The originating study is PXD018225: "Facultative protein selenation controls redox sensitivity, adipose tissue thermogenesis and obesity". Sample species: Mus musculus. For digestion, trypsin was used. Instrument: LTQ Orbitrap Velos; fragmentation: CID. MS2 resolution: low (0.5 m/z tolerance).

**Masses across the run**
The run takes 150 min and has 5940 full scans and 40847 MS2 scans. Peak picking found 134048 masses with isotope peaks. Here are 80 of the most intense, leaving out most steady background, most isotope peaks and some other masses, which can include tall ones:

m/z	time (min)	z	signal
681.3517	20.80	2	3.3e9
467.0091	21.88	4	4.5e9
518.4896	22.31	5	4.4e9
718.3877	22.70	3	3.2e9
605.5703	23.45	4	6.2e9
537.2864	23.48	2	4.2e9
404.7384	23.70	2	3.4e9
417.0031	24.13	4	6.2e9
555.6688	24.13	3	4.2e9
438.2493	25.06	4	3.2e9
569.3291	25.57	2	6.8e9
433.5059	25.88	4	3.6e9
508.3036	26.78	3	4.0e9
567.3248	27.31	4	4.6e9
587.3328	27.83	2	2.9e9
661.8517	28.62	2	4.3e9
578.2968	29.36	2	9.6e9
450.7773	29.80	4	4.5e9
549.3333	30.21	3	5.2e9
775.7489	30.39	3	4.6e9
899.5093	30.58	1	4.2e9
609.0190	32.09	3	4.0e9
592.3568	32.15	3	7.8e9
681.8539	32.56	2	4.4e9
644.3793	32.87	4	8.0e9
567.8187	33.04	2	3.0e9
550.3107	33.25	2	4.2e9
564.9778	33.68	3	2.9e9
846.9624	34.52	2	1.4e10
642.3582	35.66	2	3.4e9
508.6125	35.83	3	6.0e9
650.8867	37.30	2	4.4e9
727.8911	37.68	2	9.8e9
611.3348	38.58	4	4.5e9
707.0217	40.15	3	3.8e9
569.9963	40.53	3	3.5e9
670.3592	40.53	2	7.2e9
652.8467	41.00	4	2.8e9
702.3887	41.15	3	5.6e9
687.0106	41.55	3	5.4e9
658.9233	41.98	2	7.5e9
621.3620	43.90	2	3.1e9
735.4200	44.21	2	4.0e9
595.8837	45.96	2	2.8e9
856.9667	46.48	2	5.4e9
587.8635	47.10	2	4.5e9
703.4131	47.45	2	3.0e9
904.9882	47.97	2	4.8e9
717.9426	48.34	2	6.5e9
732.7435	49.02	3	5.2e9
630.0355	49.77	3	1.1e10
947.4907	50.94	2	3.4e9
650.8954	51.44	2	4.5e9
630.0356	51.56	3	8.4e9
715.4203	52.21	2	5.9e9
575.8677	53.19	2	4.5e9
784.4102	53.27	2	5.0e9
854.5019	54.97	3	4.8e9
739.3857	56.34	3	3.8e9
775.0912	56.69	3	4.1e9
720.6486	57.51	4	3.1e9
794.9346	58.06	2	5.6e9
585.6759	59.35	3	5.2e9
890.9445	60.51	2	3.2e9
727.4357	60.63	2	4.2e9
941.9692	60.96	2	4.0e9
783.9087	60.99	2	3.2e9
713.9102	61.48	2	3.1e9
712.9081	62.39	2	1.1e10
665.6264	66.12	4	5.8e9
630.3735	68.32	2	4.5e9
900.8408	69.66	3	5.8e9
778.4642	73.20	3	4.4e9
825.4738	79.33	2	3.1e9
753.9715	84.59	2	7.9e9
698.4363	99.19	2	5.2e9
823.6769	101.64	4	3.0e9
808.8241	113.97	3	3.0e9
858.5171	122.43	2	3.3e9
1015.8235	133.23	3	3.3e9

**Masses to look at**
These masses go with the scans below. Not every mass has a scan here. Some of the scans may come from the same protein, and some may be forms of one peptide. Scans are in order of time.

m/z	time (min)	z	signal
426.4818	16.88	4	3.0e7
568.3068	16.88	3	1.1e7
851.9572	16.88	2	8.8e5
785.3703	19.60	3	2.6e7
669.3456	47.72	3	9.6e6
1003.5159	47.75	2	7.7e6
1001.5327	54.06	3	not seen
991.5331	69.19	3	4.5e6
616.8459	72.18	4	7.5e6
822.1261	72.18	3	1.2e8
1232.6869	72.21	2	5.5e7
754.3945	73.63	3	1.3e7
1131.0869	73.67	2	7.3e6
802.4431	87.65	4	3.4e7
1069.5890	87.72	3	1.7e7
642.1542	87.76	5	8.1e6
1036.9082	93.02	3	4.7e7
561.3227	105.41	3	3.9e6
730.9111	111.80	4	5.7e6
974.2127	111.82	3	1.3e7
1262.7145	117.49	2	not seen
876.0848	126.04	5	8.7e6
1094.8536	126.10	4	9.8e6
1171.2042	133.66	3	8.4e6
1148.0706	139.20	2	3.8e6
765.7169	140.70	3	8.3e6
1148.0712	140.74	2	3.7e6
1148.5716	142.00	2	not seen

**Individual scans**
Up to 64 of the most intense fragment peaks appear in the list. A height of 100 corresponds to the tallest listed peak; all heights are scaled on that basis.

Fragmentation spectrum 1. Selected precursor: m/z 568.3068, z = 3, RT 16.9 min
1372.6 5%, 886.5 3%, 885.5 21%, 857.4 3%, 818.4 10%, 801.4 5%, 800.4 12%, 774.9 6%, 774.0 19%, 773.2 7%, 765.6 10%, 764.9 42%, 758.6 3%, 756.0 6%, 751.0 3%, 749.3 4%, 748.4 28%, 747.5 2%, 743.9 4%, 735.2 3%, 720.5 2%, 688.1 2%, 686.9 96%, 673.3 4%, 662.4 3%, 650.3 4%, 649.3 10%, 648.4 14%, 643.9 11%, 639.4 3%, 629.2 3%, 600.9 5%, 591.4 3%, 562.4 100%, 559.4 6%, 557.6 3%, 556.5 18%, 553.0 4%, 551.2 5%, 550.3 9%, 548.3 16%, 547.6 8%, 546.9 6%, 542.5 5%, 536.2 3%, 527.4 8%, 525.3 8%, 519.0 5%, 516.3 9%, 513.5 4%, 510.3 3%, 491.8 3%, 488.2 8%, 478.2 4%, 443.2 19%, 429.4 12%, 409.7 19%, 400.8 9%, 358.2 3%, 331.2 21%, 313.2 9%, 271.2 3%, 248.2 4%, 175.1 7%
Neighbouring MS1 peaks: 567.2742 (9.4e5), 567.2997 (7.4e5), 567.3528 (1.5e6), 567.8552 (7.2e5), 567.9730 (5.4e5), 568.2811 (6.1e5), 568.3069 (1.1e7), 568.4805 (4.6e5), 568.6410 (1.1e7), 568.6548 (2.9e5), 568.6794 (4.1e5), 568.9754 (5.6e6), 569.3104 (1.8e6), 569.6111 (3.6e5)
Peak assignments:
| m/z | ion |
|---|---|
| 562.4 | precursor-H2O 3+ |
| 686.9 | b10 2+ |
| 764.9 | b11 2+ |
| 748.4 | b4 |
| 885.5 | b5 |
| 331.2 | y2 |
| 409.7 | y7 2+ |
| 443.2 | b5 2+ or y11-H2O 3+ |
| 800.4 | y7-H2O |
| 818.4 | y7 |
| 400.8 | y7-H2O 2+ |
| 313.2 | y2-H2O |
| 527.4 | b7 2+ |
| 175.1 | y1 |
| 756.0 | b11-H2O 2+ |
| 1372.6 | b10 |
| 600.9 | b8 2+ |
| 478.2 | y8 2+ |
| 749.3 | b4 isotope |
| 673.3 | y11 2+ |
| 491.8 | b6 2+ |
| 886.5 | b5 isotope |
| 857.4 | a5 |
| 358.2 | b1 |
Suggested sequence: [+229.1629]-QYQVHPAFGDRR
Probability correct: 99%
Protein: Proline dehydrogenase 1, mitochondrial (Prodh, Q9WU79)

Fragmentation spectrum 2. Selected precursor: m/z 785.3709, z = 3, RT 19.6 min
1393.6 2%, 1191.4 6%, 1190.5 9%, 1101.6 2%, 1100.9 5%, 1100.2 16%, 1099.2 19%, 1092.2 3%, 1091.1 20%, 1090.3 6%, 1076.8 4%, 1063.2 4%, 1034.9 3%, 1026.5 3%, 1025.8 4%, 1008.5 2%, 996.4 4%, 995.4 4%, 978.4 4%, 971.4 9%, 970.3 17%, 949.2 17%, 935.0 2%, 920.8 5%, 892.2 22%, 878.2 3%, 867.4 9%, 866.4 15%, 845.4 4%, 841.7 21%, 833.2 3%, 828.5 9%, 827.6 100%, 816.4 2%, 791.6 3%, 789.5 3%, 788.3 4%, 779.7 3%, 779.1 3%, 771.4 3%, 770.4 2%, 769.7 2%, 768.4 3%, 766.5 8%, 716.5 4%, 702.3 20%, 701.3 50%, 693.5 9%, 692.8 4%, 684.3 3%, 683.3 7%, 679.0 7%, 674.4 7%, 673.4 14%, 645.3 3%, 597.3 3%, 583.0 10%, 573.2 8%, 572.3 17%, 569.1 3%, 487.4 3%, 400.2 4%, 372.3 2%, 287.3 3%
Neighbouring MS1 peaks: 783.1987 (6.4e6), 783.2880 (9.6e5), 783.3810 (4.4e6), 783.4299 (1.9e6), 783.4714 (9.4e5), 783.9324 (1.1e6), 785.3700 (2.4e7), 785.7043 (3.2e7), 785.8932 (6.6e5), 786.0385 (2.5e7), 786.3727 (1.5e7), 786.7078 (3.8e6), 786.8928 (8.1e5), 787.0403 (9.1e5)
Peak assignments:
| m/z | ion |
|---|---|
| 827.6 | b14 2+ |
| 701.3 | y7 |
| 892.2 | b15 2+ |
| 841.7 | y16 2+ |
| 702.3 | y7 isotope |
| 949.2 | b17 2+ |
| 970.3 | y10 |
| 572.3 | y6 |
| 673.4 | b5 |
| 583.0 | b9 2+ |
| 971.4 | y10 isotope |
| 1190.5 | y12 |
| 573.2 | y6 isotope |
| 683.3 | y7-H2O |
| 674.4 | b5 isotope |
| 1191.4 | y12 isotope |
| 692.8 | b11 2+ |
| 400.2 | b2 |
| 845.4 | b7 |
| 788.3 | b6 |
| 684.3 | y7-H2O isotope |
| 645.3 | a5 |
| 487.4 | b3 |
| 816.4 | y8 |
| 372.3 | a2 |
| 1008.5 | b8 |
Suggested sequence: [+229.1629]-GISGEDGYRGYPGDEGGPGER
Probability correct: 99%
Protein: Collagen alpha-3(VI) chain (Col6a3, E9PWQ3)

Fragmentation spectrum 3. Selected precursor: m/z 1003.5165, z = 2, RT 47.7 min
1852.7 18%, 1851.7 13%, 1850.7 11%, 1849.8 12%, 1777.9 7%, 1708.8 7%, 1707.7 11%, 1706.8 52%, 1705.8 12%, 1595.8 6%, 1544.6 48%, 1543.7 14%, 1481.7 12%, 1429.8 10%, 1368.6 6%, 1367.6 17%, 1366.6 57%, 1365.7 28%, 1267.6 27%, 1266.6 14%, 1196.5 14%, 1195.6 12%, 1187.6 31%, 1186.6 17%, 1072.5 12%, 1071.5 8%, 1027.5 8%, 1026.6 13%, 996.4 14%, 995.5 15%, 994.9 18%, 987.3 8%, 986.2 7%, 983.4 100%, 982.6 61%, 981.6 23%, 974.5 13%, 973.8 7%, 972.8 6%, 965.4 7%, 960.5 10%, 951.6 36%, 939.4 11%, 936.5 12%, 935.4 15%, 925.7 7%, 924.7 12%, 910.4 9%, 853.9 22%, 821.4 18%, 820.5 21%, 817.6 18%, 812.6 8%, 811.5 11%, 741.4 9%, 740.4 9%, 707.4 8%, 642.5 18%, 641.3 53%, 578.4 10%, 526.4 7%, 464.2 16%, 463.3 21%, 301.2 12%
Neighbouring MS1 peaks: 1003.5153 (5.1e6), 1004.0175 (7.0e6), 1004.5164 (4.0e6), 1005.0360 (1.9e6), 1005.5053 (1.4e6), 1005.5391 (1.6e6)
Peak assignments:
| m/z | ion |
|---|---|
| 641.3 | b4 |
| 1365.7 | y10 |
| 853.9 | y13 2+ |
| 820.5 | y5 |
| 463.3 | y2 |
| 642.5 | b4 isotope |
| 1186.6 | b9 |
| 935.4 | y6 |
| 1543.7 | b12 |
| 1266.6 | y9 |
| 1195.6 | y8 |
| 301.2 | b1 |
| 1705.8 | y13 |
| 811.5 | b6 |
| 578.4 | y3 |
| 740.4 | b5 |
| 707.4 | y4 |
| 1071.5 | b8 |
| 526.4 | b3 |
Suggested sequence: [+229.1629]-APQDVAMEDLEDK[+229.1629]S
Probability correct: 99%
Protein: Uncharacterized protein C11orf98 homolog (Q9D937)

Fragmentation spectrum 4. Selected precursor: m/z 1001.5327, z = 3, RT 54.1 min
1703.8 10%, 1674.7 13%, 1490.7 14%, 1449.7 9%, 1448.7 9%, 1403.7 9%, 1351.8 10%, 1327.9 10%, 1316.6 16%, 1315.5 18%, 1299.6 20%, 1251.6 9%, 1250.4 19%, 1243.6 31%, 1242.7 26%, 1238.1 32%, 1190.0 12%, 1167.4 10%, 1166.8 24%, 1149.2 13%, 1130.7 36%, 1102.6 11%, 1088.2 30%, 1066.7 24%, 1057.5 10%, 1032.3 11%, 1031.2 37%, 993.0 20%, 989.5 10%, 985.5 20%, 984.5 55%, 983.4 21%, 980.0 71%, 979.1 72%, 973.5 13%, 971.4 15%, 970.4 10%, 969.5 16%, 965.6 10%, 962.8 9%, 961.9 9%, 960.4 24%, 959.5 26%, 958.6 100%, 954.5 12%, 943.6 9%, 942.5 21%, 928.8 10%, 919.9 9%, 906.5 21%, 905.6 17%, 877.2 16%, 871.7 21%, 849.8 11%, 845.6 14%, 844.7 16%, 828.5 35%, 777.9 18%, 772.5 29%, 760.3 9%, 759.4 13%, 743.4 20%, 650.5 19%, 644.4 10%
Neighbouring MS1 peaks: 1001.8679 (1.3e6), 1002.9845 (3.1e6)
Peak assignments:
| m/z | ion |
|---|---|
| 958.6 | y8-NH3 |
| 1031.2 | y21 2+ |
| 1130.7 | y24 2+ |
| 828.5 | y7 or y16 2+ |
| 1088.2 | b23 2+ |
| 1242.7 | y11 |
| 959.5 | y8-NH3 isotope |
| 1066.7 | y22 2+ |
| 942.5 | b9 |
| 1299.6 | y12 |
| 743.4 | b6 |
| 650.5 | y12 2+ |
| 1250.4 | b27 2+ |
| 777.9 | y15 2+ |
| 905.6 | y18 2+ |
| 877.2 | y17 2+ |
| 1102.6 | y23 2+ |
| 1703.8 | b18 |
| 644.4 | b5 |
| 1449.7 | b15 isotope |
| 943.6 | b9 isotope |
| 1448.7 | b15 |
Suggested sequence: [+229.1629]-GNDGAVGAAGPPGPTGPTGPP[+15.9949]GFPGAVGAK[+229.1629]
Probability correct: 35%
Runners-up: none of these, probability 65%
Protein: Collagen alpha-1(I) chain (Col1a1, P11087), if the peptide is right

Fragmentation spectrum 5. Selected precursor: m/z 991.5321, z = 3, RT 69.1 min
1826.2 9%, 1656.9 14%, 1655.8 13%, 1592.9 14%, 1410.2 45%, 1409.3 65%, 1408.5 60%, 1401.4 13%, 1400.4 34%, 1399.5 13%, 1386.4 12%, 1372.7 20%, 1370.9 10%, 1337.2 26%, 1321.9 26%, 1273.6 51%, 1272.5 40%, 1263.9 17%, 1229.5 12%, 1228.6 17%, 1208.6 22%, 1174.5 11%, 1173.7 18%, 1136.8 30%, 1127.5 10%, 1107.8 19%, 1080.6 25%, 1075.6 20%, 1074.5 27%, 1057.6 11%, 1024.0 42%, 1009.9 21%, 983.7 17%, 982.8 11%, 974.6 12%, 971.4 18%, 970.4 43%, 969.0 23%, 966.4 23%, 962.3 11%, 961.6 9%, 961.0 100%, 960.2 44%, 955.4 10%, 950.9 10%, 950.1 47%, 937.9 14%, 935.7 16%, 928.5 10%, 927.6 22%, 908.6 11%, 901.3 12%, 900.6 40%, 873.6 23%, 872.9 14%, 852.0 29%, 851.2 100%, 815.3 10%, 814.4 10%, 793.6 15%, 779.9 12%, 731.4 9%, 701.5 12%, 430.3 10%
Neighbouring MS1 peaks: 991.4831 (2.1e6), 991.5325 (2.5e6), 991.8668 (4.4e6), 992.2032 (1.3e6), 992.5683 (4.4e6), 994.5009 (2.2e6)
Peak assignments:
| m/z | ion |
|---|---|
| 851.2 | b13 2+ |
| 950.1 | b15 2+ |
| 1024.0 | b16 2+ |
| 900.6 | b14 2+ |
| 1272.5 | y23 2+ or y12 |
| 1136.8 | b18 2+ |
| 1074.5 | y10 |
| 1337.2 | y24 2+ |
| 1321.9 | b22 2+ |
| 1080.6 | b17 2+ |
| 966.4 | y16 2+ |
| 927.6 | y9 |
| 1009.9 | y17 2+ |
| 1075.6 | y10 isotope |
| 1107.8 | y19 2+ |
| 1173.7 | y11 |
| 1228.6 | b11 |
| 793.6 | b12 2+ |
| 937.9 | y15 2+ |
| 872.9 | y14 2+ |
| 1399.5 | b24 2+ |
| 1229.5 | b11 isotope |
| 1174.5 | y11 isotope |
| 955.4 | b8 |
| 814.4 | y8 |
| 928.5 | y9 isotope |
| 430.3 | b2 |
| 731.4 | a6 |
Suggested sequence: [+229.1629]-AEQGSGPVSGEK[+229.1629]DVVFLID[-18.0106]GSEGVR
Probability correct: 45%
Runners-up: [+229.1629]-AEQGSGPVSGEK[+229.1629]DVVFLIDGSE[-18.0106]GVR, probability 25%; [+229.1629]-AEQGSGPVSGEK[+229.1629]DVVFLIDGS[-18.0106]EGVR, probability 20%
Too few site-determining ions to place the modification firmly.
Protein: Collagen alpha-3(VI) chain (Col6a3, E9PWQ3)

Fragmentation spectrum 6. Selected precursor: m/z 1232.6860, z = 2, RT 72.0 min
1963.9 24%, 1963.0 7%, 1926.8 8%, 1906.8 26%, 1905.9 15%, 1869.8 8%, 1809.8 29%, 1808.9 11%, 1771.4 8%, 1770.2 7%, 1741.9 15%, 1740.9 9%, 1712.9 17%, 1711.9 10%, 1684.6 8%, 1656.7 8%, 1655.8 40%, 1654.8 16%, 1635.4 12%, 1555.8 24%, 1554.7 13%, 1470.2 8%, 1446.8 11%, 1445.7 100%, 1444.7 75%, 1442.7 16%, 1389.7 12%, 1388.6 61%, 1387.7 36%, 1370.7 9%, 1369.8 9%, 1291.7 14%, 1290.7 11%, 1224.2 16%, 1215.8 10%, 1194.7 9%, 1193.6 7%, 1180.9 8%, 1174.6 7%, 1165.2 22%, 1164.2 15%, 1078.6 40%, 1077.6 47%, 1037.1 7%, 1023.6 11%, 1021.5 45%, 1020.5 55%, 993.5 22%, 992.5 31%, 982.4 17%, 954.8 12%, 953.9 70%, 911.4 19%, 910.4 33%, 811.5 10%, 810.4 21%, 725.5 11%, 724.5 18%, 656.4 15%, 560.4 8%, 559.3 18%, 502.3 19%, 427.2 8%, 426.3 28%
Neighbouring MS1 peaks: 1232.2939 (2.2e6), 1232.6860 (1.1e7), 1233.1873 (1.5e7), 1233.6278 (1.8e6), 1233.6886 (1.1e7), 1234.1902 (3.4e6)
Peak assignments:
| m/z | ion |
|---|---|
| 1444.7 | y15 |
| 953.9 | y20 2+ |
| 1020.5 | b9 |
| 1077.6 | b10 |
| 1021.5 | b9 isotope |
| 1078.6 | b10 isotope |
| 1387.7 | y14 |
| 910.4 | y9 |
| 992.5 | a9 |
| 426.3 | y4 |
| 810.4 | b7 |
| 911.4 | y9 isotope |
| 502.3 | b3 |
| 724.5 | y7 |
| 559.3 | b4 |
| 1712.9 | a17 |
| 1654.8 | y17 |
| 656.4 | b5 |
| 1905.9 | y20 |
| 1554.7 | b15 |
| 1808.9 | y19 |
| 1290.7 | y13 |
| 1023.6 | y10 |
| 725.5 | y7 isotope |
| 1711.9 | y18 |
| 811.5 | b7 isotope |
| 1369.8 | y14-H2O |
| 1740.9 | b17 |
| 560.4 | b4 isotope |
| 427.2 | y4 isotope |
| 1174.6 | b11 |
| 1193.6 | y12 |
| 1037.1 | y22-H2O 2+ |
| 1963.0 | y21 |
Suggested sequence: [+229.1629]-GSQGPPGPIGPPGLIGEQGIPGPR
Probability correct: 99%
Protein: Collagen alpha-3(VI) chain (Col6a3, E9PWQ3)

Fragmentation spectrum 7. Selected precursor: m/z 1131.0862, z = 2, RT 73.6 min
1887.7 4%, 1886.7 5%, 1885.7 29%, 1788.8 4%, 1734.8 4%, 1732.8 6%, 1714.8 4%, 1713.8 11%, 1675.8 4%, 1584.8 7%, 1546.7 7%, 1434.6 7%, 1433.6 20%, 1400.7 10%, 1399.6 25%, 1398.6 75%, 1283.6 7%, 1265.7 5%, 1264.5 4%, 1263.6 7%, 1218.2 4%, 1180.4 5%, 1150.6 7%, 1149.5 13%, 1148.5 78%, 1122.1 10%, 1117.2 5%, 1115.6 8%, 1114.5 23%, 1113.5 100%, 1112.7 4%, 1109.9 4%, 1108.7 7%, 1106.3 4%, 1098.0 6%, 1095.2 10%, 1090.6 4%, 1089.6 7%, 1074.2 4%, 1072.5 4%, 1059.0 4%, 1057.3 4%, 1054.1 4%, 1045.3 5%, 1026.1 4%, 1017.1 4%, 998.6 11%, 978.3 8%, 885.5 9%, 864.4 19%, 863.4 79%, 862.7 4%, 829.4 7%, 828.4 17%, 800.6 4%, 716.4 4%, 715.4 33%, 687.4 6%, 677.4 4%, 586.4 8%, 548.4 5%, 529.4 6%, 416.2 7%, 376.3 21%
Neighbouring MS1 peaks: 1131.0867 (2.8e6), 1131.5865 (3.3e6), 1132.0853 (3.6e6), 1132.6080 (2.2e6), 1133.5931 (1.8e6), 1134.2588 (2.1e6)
Peak assignments:
| m/z | ion |
|---|---|
| 1113.5 | b9 |
| 863.4 | y6 |
| 1148.5 | y9 |
| 1398.6 | b12 |
| 715.4 | b5 |
| 1885.7 | b17 |
| 1399.6 | b12 isotope |
| 1114.5 | b9 isotope |
| 376.3 | y1 |
| 1433.6 | y12 |
| 864.4 | y6 isotope |
| 828.4 | b6 |
| 1149.5 | y9 isotope |
| 998.6 | b8 |
| 1713.8 | b15 |
| 1122.1 | precursor-H2O 2+ |
| 885.5 | b7 |
| 586.4 | b4 |
| 978.3 | y7 |
| 416.2 | b2 |
| 1263.6 | y10 |
| 1546.7 | y13 |
| 829.4 | b6 isotope |
| 1283.6 | b11 |
| 1584.8 | b14 |
| 1434.6 | y12 isotope |
| 687.4 | a5 |
| 529.4 | b3 |
| 1732.8 | y15 |
| 548.4 | y3 |
| 1886.7 | b17 isotope |
| 1265.7 | b11-H2O |
| 677.4 | y4 |
| 800.6 | a6 |
| 1264.5 | y10 isotope |
| 716.4 | b5 isotope |
| 1675.8 | y14 |
Suggested sequence: [+229.1629]-GELGEIGLDGLDGEEGDK[+229.1629]
Probability correct: 99%
Protein: Collagen alpha-3(VI) chain (Col6a3, E9PWQ3)

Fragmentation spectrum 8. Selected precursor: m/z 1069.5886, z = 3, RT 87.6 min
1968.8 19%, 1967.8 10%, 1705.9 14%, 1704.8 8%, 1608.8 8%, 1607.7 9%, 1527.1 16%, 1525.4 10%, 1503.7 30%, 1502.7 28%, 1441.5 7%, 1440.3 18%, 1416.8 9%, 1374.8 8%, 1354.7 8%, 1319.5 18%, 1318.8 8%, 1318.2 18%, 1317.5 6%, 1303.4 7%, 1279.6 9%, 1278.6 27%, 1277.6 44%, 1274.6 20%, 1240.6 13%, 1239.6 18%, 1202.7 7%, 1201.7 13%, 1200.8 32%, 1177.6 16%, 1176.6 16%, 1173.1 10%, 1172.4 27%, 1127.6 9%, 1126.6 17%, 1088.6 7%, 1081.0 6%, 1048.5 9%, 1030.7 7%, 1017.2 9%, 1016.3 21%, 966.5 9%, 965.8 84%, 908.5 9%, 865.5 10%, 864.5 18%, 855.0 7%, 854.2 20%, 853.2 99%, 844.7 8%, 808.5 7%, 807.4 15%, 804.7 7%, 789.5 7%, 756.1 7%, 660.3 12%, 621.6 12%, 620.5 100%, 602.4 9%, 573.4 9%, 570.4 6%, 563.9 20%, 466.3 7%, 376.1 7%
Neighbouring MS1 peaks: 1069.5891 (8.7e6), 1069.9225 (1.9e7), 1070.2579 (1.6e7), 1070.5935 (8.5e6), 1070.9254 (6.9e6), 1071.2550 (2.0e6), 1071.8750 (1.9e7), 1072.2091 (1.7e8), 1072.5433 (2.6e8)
Peak assignments:
| m/z | ion |
|---|---|
| 620.5 | y9 2+ |
| 853.2 | y14 2+ |
| 965.8 | y16 2+ |
| 1277.6 | b11 |
| 1200.8 | y22 2+ |
| 1503.7 | b13 isotope |
| 1502.7 | b13 |
| 1278.6 | b11 isotope |
| 1016.3 | y17 2+ |
| 1274.6 | y23 2+ |
| 563.9 | y8 2+ |
| 864.5 | b6 |
| 1318.2 | y24 2+ |
| 1239.6 | y9 |
| 1126.6 | y8 |
| 1176.6 | b10 |
| 807.4 | b5 |
| 1240.6 | y9 isotope |
| 660.3 | b4 |
| 1967.8 | b18 |
| 865.5 | b6 isotope |
| 1048.5 | b8 |
| 908.5 | y15-NH3 2+ or y15-H2O 2+ |
| 602.4 | y3 |
| 573.4 | b3 |
| 1607.7 | y13 |
| 1127.6 | y8 isotope |
| 1354.7 | y10 |
| 1608.8 | y13 isotope |
| 1704.8 | y14 |
| 804.7 | y13 2+ |
| 1303.4 | b24 2+ |
| 808.5 | b5 isotope |
| 789.5 | b5-H2O |
| 1030.7 | b8-H2O |
| 376.1 | y1 |
| 756.1 | y12 2+ |
Suggested sequence: [+229.1629]-VMLSFGPSGATPQPPGVDLPSPSRPEK[+229.1629]
Probability correct: 99%
Protein: Collagen alpha-3(VI) chain (Col6a3, E9PWQ3)

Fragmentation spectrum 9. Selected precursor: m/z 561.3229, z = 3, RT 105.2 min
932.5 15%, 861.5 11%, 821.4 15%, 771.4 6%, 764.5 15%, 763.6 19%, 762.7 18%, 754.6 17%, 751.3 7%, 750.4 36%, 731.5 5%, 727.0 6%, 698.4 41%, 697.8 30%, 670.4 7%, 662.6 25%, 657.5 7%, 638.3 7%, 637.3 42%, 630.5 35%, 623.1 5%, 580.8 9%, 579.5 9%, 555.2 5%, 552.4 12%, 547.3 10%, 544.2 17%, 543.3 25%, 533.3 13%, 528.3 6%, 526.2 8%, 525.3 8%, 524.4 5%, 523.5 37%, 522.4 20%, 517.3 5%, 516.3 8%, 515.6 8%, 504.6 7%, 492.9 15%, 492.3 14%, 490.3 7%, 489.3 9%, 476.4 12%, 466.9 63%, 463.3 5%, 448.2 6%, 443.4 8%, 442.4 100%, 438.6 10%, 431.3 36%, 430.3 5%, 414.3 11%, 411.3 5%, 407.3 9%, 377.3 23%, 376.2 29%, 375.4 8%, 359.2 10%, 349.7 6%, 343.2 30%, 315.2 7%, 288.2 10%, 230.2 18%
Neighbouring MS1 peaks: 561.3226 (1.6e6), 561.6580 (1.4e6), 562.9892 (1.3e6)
Peak assignments:
| m/z | ion |
|---|---|
| 466.9 | b7 2+ |
| 637.3 | y5 |
| 698.4 | b5 |
| 523.5 | b8 2+ |
| 750.4 | y6 |
| 431.3 | b6 2+ |
| 697.8 | b11 2+ |
| 662.6 | b10 2+ |
| 522.4 | y4 |
| 754.6 | b12 2+ |
| 821.4 | y7 |
| 492.9 | y8 2+ |
| 932.5 | b7 |
| 414.3 | b2 |
| 861.5 | b6 |
| 359.2 | y3 |
| 288.2 | y2 |
| 580.8 | b9 2+ |
| 638.3 | y5 isotope |
| 670.4 | a5 |
| 751.3 | y6 isotope |
| 528.3 | b3 |
| 411.3 | y7 2+ |
Suggested sequence: [+229.1629]-ALNLGYALDYALR
Probability correct: 99%
Protein: Collagen alpha-3(VI) chain (Col6a3, E9PWQ3)

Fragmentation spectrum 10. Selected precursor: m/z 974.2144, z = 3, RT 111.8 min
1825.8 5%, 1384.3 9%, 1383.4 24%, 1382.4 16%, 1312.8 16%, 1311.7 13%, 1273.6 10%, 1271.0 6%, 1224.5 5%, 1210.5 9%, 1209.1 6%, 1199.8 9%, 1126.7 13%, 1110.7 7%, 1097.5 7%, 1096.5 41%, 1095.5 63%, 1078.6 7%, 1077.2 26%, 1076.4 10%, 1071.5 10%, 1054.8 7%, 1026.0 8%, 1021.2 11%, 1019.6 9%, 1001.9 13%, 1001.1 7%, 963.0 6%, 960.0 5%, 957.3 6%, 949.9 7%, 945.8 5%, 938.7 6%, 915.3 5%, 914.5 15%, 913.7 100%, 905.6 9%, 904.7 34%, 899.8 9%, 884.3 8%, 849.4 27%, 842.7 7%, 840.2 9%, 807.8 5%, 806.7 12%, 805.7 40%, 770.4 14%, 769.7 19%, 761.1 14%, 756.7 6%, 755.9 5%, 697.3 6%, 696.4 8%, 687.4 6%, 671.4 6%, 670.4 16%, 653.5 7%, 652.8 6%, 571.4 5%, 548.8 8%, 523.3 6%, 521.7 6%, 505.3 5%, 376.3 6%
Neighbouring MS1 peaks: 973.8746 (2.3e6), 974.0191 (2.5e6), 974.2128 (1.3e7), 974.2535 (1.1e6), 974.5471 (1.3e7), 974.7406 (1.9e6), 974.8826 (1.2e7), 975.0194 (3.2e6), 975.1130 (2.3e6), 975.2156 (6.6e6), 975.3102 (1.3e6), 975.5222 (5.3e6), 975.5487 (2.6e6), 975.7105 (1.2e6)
Peak assignments:
| m/z | ion |
|---|---|
| 913.7 | b12 2+ or b4 |
| 1095.5 | y7 |
| 1096.5 | y7 isotope |
| 805.7 | b10 2+ |
| 904.7 | b12-H2O 2+ |
| 849.4 | b11 2+ |
| 769.7 | y4 or b9 2+ |
| 670.4 | y3 |
| 761.1 | b9-H2O 2+ |
| 1311.7 | y9 |
| 1076.4 | b15 2+ |
| 1273.6 | b18 2+ |
| 840.2 | b11-H2O 2+ |
| 1199.8 | b17 2+ |
| 884.3 | y5 |
| 696.4 | b8 2+ |
| 1078.6 | y7-NH3 |
| 376.3 | y1 |
| 652.8 | b7 2+ |
| 521.7 | b5 2+ |
| 523.3 | y2 |
| 671.4 | y3 isotope |
| 1224.5 | y8 |
| 505.3 | y2-H2O |
| 571.4 | b6 2+ |
Suggested sequence: [+229.1629]-VNIK[+229.1629]EVYSFASEPNDVFFK[+229.1629]
Probability correct: 99%
Protein: Collagen alpha-3(VI) chain (Col6a3, E9PWQ3)

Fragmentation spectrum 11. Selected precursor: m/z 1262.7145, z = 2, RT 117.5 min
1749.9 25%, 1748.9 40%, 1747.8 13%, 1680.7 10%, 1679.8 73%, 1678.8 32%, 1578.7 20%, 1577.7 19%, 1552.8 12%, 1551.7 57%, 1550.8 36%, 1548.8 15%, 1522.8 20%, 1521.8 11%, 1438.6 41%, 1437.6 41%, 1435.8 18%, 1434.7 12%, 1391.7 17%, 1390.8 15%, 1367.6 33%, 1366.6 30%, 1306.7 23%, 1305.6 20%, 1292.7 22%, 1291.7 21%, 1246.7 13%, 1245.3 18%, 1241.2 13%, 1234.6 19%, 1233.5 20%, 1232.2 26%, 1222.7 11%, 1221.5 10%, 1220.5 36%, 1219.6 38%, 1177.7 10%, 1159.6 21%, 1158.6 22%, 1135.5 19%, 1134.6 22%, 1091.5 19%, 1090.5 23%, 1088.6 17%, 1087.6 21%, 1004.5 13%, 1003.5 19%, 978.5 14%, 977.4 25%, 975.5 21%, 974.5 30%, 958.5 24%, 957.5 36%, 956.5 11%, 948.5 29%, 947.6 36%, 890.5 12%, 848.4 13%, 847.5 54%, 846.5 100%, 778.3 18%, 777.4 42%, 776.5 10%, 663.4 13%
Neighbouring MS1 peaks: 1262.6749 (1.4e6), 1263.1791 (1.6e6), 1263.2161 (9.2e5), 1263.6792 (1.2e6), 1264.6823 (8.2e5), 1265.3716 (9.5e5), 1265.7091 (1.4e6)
Peak assignments:
| m/z | ion |
|---|---|
| 1748.9 | y13 |
| 947.6 | y6 |
| 1749.9 | y13 isotope |
| 1134.6 | b9 |
| 1291.7 | y9 |
| 1578.7 | b13 isotope |
| 1233.5 | b10 |
| 1234.6 | b10 isotope |
| 1577.7 | b13 |
| 1135.5 | b9 isotope |
| 1003.5 | b8 |
| 1390.8 | y10 |
| 1004.5 | b8 isotope |
| 663.4 | b5 |
| 890.5 | b7 |
| 1521.8 | y11 |
| 1177.7 | y8 |
| 776.5 | b6 |
Suggested sequence: [+229.1629]-ASSSTINLMVNTEPLFLTK[+229.1629]
Probability correct: 90%
Protein: Collagen alpha-3(VI) chain (Col6a3, E9PWQ3)

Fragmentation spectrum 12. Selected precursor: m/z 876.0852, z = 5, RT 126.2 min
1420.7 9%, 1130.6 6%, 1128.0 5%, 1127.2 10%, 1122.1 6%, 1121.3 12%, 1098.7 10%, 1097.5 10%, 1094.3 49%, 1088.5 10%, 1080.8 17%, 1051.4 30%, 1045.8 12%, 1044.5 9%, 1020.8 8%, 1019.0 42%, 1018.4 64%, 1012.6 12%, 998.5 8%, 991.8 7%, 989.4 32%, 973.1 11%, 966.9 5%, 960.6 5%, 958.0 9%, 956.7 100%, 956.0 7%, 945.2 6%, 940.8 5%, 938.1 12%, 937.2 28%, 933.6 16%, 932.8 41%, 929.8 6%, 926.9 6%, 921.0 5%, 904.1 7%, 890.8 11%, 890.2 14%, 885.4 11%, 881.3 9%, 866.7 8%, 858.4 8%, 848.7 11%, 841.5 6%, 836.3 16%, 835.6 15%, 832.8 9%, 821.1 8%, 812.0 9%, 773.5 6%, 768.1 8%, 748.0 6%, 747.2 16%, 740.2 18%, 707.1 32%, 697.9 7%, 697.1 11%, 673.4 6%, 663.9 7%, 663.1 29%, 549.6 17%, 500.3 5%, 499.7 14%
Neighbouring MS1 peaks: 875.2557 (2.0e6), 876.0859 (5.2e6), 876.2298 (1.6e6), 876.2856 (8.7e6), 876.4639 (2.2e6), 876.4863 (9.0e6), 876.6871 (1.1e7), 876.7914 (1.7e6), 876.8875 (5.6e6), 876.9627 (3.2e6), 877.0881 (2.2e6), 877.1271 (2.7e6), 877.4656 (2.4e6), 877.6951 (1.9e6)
Peak assignments:
| m/z | ion |
|---|---|
| 1018.4 | y22 3+ |
| 1094.3 | y24 3+ |
| 932.8 | y19 3+ |
| 989.4 | y21 3+ |
| 1051.4 | y23 3+ |
| 663.1 | b10 2+ |
| 937.2 | b15 2+ |
| 1080.8 | b18 2+ |
| 835.6 | y17 3+ |
| 890.2 | y18 3+ |
| 885.4 | b6 |
| 1097.5 | b8 |
| 1127.2 | y25 3+ |
| 812.0 | y16 3+ |
| 768.1 | y10 2+ |
| 998.5 | b7 |
Suggested sequence: [+229.1629]-LEIGQDLVQVSVAQYADTVK[+229.1629]PEFYLNSYTNK[+229.1629]R
Probability correct: 99%
Protein: Collagen alpha-3(VI) chain (Col6a3, E9PWQ3)

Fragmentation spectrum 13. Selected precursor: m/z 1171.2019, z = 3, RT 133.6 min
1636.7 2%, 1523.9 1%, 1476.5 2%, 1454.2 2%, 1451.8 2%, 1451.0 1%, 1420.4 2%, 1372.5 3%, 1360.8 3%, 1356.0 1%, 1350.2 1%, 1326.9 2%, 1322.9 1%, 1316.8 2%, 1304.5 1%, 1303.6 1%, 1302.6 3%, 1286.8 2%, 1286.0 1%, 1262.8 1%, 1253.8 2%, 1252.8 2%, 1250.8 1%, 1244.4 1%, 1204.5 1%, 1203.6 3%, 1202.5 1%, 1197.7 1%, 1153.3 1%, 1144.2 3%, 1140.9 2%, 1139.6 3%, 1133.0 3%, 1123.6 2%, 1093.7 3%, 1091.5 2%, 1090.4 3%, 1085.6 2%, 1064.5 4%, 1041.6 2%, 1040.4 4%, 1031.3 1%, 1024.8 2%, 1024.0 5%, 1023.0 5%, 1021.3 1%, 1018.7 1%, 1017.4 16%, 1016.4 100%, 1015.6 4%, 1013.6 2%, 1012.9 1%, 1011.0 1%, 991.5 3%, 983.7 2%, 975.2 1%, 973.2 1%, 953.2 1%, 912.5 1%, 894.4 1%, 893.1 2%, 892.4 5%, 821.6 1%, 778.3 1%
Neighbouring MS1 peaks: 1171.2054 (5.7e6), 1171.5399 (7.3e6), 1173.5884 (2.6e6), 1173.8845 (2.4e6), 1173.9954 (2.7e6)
Peak assignments:
| m/z | ion |
|---|---|
| 1093.7 | y18 2+ |
| 991.5 | y8-NH3 |
| 1454.2 | y25 2+ |
Suggested sequence: [+229.1629]-Q[+0.9840]LMAHSSHDSAIDTDSMEWETEVVEFER with an M+2 precursor
Probability correct: 35%
Runners-up: [+229.1629]-QLMAHSSHDSAIDTDSMEWETEVVEFER with an M+3 precursor, probability 20%; [+229.1629]-GGSGGGGVSSGGGSRGGSSSGGGSRGGSSSGGGGYSSGGGSR with an M+3 precursor, probability 15%; none of these, probability 30%
Protein: Disks large homolog 5 (Dlg5, E9Q9R9), if the peptide is right

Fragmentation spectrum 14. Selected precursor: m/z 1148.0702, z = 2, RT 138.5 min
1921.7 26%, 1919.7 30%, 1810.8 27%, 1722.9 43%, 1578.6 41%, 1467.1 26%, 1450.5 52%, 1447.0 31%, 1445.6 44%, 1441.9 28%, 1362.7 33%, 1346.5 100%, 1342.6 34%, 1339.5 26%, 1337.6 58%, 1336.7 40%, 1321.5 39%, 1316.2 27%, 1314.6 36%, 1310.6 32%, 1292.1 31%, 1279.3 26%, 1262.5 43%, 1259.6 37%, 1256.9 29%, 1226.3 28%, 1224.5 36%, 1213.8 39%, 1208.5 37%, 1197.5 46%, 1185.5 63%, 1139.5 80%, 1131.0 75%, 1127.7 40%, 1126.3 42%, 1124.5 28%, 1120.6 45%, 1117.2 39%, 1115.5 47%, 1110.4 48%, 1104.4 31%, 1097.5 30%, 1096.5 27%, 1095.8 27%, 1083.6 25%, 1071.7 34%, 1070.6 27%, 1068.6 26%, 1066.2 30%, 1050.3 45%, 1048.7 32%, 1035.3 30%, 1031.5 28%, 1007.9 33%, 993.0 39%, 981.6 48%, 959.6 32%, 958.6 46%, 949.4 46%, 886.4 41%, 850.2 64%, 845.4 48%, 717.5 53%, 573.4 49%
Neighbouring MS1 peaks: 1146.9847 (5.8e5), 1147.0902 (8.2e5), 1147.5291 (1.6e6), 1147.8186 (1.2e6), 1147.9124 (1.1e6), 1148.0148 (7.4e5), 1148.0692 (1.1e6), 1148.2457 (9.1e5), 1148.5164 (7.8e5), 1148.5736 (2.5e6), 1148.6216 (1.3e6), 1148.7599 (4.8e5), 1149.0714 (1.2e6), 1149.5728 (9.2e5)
Peak assignments:
| m/z | ion |
|---|---|
| 850.2 | b4 |
| 1185.5 | y7 |
| 1337.6 | b8 |
| 717.5 | y3 |
| 1450.5 | b9 |
| 573.4 | b2 |
| 1110.4 | b6 |
| 981.6 | b5 |
| 845.4 | y4 |
| 958.6 | y5 |
| 1445.6 | y9 |
| 1722.9 | y11 |
| 1578.6 | b10 |
| 1314.6 | y8 |
| 1224.5 | b7 |
| 1071.7 | y6 |
| 959.6 | y5 isotope |
| 1919.7 | b12 |
Suggested sequence: [+229.1629]-C[+125.0477]DNYMENLLQC[+125.0477]IK[+229.1629]
Probability correct: 99%
Protein: Proline dehydrogenase 1, mitochondrial (Prodh, Q9WU79)

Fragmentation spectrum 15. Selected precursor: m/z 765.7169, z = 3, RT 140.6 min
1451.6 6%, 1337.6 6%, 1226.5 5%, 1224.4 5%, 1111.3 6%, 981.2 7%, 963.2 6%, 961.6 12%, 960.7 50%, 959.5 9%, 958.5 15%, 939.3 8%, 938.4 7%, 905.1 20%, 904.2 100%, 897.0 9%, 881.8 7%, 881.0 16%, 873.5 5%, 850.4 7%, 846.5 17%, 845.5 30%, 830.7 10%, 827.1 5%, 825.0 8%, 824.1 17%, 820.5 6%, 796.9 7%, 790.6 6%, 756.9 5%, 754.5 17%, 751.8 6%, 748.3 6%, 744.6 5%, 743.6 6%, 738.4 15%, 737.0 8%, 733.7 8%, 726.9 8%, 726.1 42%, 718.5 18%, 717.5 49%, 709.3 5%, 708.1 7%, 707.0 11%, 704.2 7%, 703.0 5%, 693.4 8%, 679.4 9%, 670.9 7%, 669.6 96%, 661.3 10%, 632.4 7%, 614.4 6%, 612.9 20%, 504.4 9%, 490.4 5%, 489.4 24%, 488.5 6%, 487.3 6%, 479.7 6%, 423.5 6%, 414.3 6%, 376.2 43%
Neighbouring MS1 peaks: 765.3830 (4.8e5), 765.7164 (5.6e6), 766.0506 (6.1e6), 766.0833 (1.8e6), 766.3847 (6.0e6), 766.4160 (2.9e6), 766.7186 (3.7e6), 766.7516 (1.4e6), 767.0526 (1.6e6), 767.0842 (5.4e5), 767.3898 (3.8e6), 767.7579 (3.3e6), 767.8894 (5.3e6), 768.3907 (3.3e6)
Same neutral mass as scan 14, at another charge, but 2 min later. Shared peaks include scan 14's b4, b5, b7, b8, y3, y4 and y5.
Peak assignments:
| m/z | ion |
|---|---|
| 904.2 | b11 2+ |
| 669.6 | b8 2+ |
| 960.7 | b12 2+ |
| 717.5 | y3 |
| 376.2 | y1 |
| 726.1 | b9 2+ |
| 845.5 | y4 |
| 489.4 | y2 |
| 612.9 | b7 2+ |
| 718.5 | y3 isotope |
| 846.5 | y4 isotope |
| 958.5 | y5 |
| 959.5 | y5 isotope |
| 981.2 | b5 |
| 850.4 | b4 |
| 1337.6 | b8 |
| 479.7 | y5 2+ |
| 490.4 | y2 isotope |
| 1224.4 | b7 |
Suggested sequence: [+229.1629]-C[+125.0477]DNYMENLLQC[+125.0477]IK[+229.1629]
Probability correct: 99%
Protein: Proline dehydrogenase 1, mitochondrial (Prodh, Q9WU79)

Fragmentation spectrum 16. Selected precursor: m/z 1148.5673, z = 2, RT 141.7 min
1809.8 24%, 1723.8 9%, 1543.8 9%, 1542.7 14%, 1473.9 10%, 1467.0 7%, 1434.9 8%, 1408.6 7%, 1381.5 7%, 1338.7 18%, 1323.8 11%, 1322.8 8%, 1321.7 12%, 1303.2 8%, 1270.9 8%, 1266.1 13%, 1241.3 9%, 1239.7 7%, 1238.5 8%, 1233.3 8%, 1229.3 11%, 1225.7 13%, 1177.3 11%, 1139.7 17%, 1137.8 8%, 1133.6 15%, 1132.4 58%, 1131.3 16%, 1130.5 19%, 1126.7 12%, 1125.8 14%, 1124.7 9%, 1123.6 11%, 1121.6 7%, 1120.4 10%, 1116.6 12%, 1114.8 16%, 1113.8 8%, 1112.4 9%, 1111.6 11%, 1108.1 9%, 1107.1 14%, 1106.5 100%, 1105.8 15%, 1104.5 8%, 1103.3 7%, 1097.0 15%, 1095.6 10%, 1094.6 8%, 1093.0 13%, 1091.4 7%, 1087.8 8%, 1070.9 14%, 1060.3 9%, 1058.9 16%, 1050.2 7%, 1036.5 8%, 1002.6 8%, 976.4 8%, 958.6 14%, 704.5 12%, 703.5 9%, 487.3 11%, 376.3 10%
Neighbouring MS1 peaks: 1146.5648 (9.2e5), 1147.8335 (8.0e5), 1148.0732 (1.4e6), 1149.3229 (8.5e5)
Peak assignments: none
Suggested sequence: not identified

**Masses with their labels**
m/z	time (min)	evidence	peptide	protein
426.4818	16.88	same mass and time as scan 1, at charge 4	[+229.1629]-QYQVHPAFGDRR	Prodh
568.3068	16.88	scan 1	[+229.1629]-QYQVHPAFGDRR	Prodh
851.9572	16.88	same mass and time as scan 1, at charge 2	[+229.1629]-QYQVHPAFGDRR	Prodh
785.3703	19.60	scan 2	[+229.1629]-GISGEDGYRGYPGDEGGPGER	Col6a3
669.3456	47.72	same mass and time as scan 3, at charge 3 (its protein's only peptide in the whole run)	[+229.1629]-APQDVAMEDLEDK[+229.1629]S	Uncharacterized protein C11orf98 homolog (Q9D937) (rests on one peptide)
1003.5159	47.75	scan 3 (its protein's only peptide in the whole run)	[+229.1629]-APQDVAMEDLEDK[+229.1629]S	Uncharacterized protein C11orf98 homolog (Q9D937) (rests on one peptide)
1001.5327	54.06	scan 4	[+229.1629]-GNDGAVGAAGPPGPTGPTGPP[+15.9949]GFPGAVGAK[+229.1629] (only a guess)	Col1a1, if the peptide is right
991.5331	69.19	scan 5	[+229.1629]-AEQGSGPVSGEK[+229.1629]DVVFLID[-18.0106]GSEGVR (site uncertain)	Col6a3
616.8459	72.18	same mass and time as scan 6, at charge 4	[+229.1629]-GSQGPPGPIGPPGLIGEQGIPGPR	Col6a3
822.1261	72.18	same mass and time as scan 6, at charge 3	[+229.1629]-GSQGPPGPIGPPGLIGEQGIPGPR	Col6a3
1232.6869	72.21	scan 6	[+229.1629]-GSQGPPGPIGPPGLIGEQGIPGPR	Col6a3
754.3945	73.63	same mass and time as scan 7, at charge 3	[+229.1629]-GELGEIGLDGLDGEEGDK[+229.1629]	Col6a3
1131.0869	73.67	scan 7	[+229.1629]-GELGEIGLDGLDGEEGDK[+229.1629]	Col6a3
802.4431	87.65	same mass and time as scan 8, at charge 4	[+229.1629]-VMLSFGPSGATPQPPGVDLPSPSRPEK[+229.1629]	Col6a3
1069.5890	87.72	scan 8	[+229.1629]-VMLSFGPSGATPQPPGVDLPSPSRPEK[+229.1629]	Col6a3
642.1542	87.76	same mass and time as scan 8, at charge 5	[+229.1629]-VMLSFGPSGATPQPPGVDLPSPSRPEK[+229.1629]	Col6a3
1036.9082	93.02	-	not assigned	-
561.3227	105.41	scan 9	[+229.1629]-ALNLGYALDYALR	Col6a3
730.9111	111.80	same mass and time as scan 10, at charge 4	[+229.1629]-VNIK[+229.1629]EVYSFASEPNDVFFK[+229.1629]	Col6a3
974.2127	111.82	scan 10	[+229.1629]-VNIK[+229.1629]EVYSFASEPNDVFFK[+229.1629]	Col6a3
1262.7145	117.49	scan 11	[+229.1629]-ASSSTINLMVNTEPLFLTK[+229.1629]	Col6a3
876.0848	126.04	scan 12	[+229.1629]-LEIGQDLVQVSVAQYADTVK[+229.1629]PEFYLNSYTNK[+229.1629]R	Col6a3
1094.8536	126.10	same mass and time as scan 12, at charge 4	[+229.1629]-LEIGQDLVQVSVAQYADTVK[+229.1629]PEFYLNSYTNK[+229.1629]R	Col6a3
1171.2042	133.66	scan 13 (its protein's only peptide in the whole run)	[+229.1629]-Q[+0.9840]LMAHSSHDSAIDTDSMEWETEVVEFER with an M+2 precursor (only a guess)	Dlg5, if the peptide is right (rests on one peptide)
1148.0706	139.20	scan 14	[+229.1629]-C[+125.0477]DNYMENLLQC[+125.0477]IK[+229.1629]	Prodh
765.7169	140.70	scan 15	[+229.1629]-C[+125.0477]DNYMENLLQC[+125.0477]IK[+229.1629]	Prodh
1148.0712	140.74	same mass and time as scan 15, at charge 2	[+229.1629]-C[+125.0477]DNYMENLLQC[+125.0477]IK[+229.1629]	Prodh
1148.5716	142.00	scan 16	not assigned	-

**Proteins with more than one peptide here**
- Scans 1, 14 and 15: 2 peptides of Proline dehydrogenase 1, mitochondrial (Prodh, Q9WU79). These scans cover residues 179-190 and 207-219 of its 599 residues.
- Scans 2, 5, 6, 7, 8, 9, 10, 11 and 12: 9 peptides of Collagen alpha-3(VI) chain (Col6a3, E9PWQ3). These scans cover residues 474-505, 912-924, 1014-1038, 1606-1632, 2050-2070, 2101-2118, 2225-2248, 2775-2793 and 3206-3224 of its 3284 residues.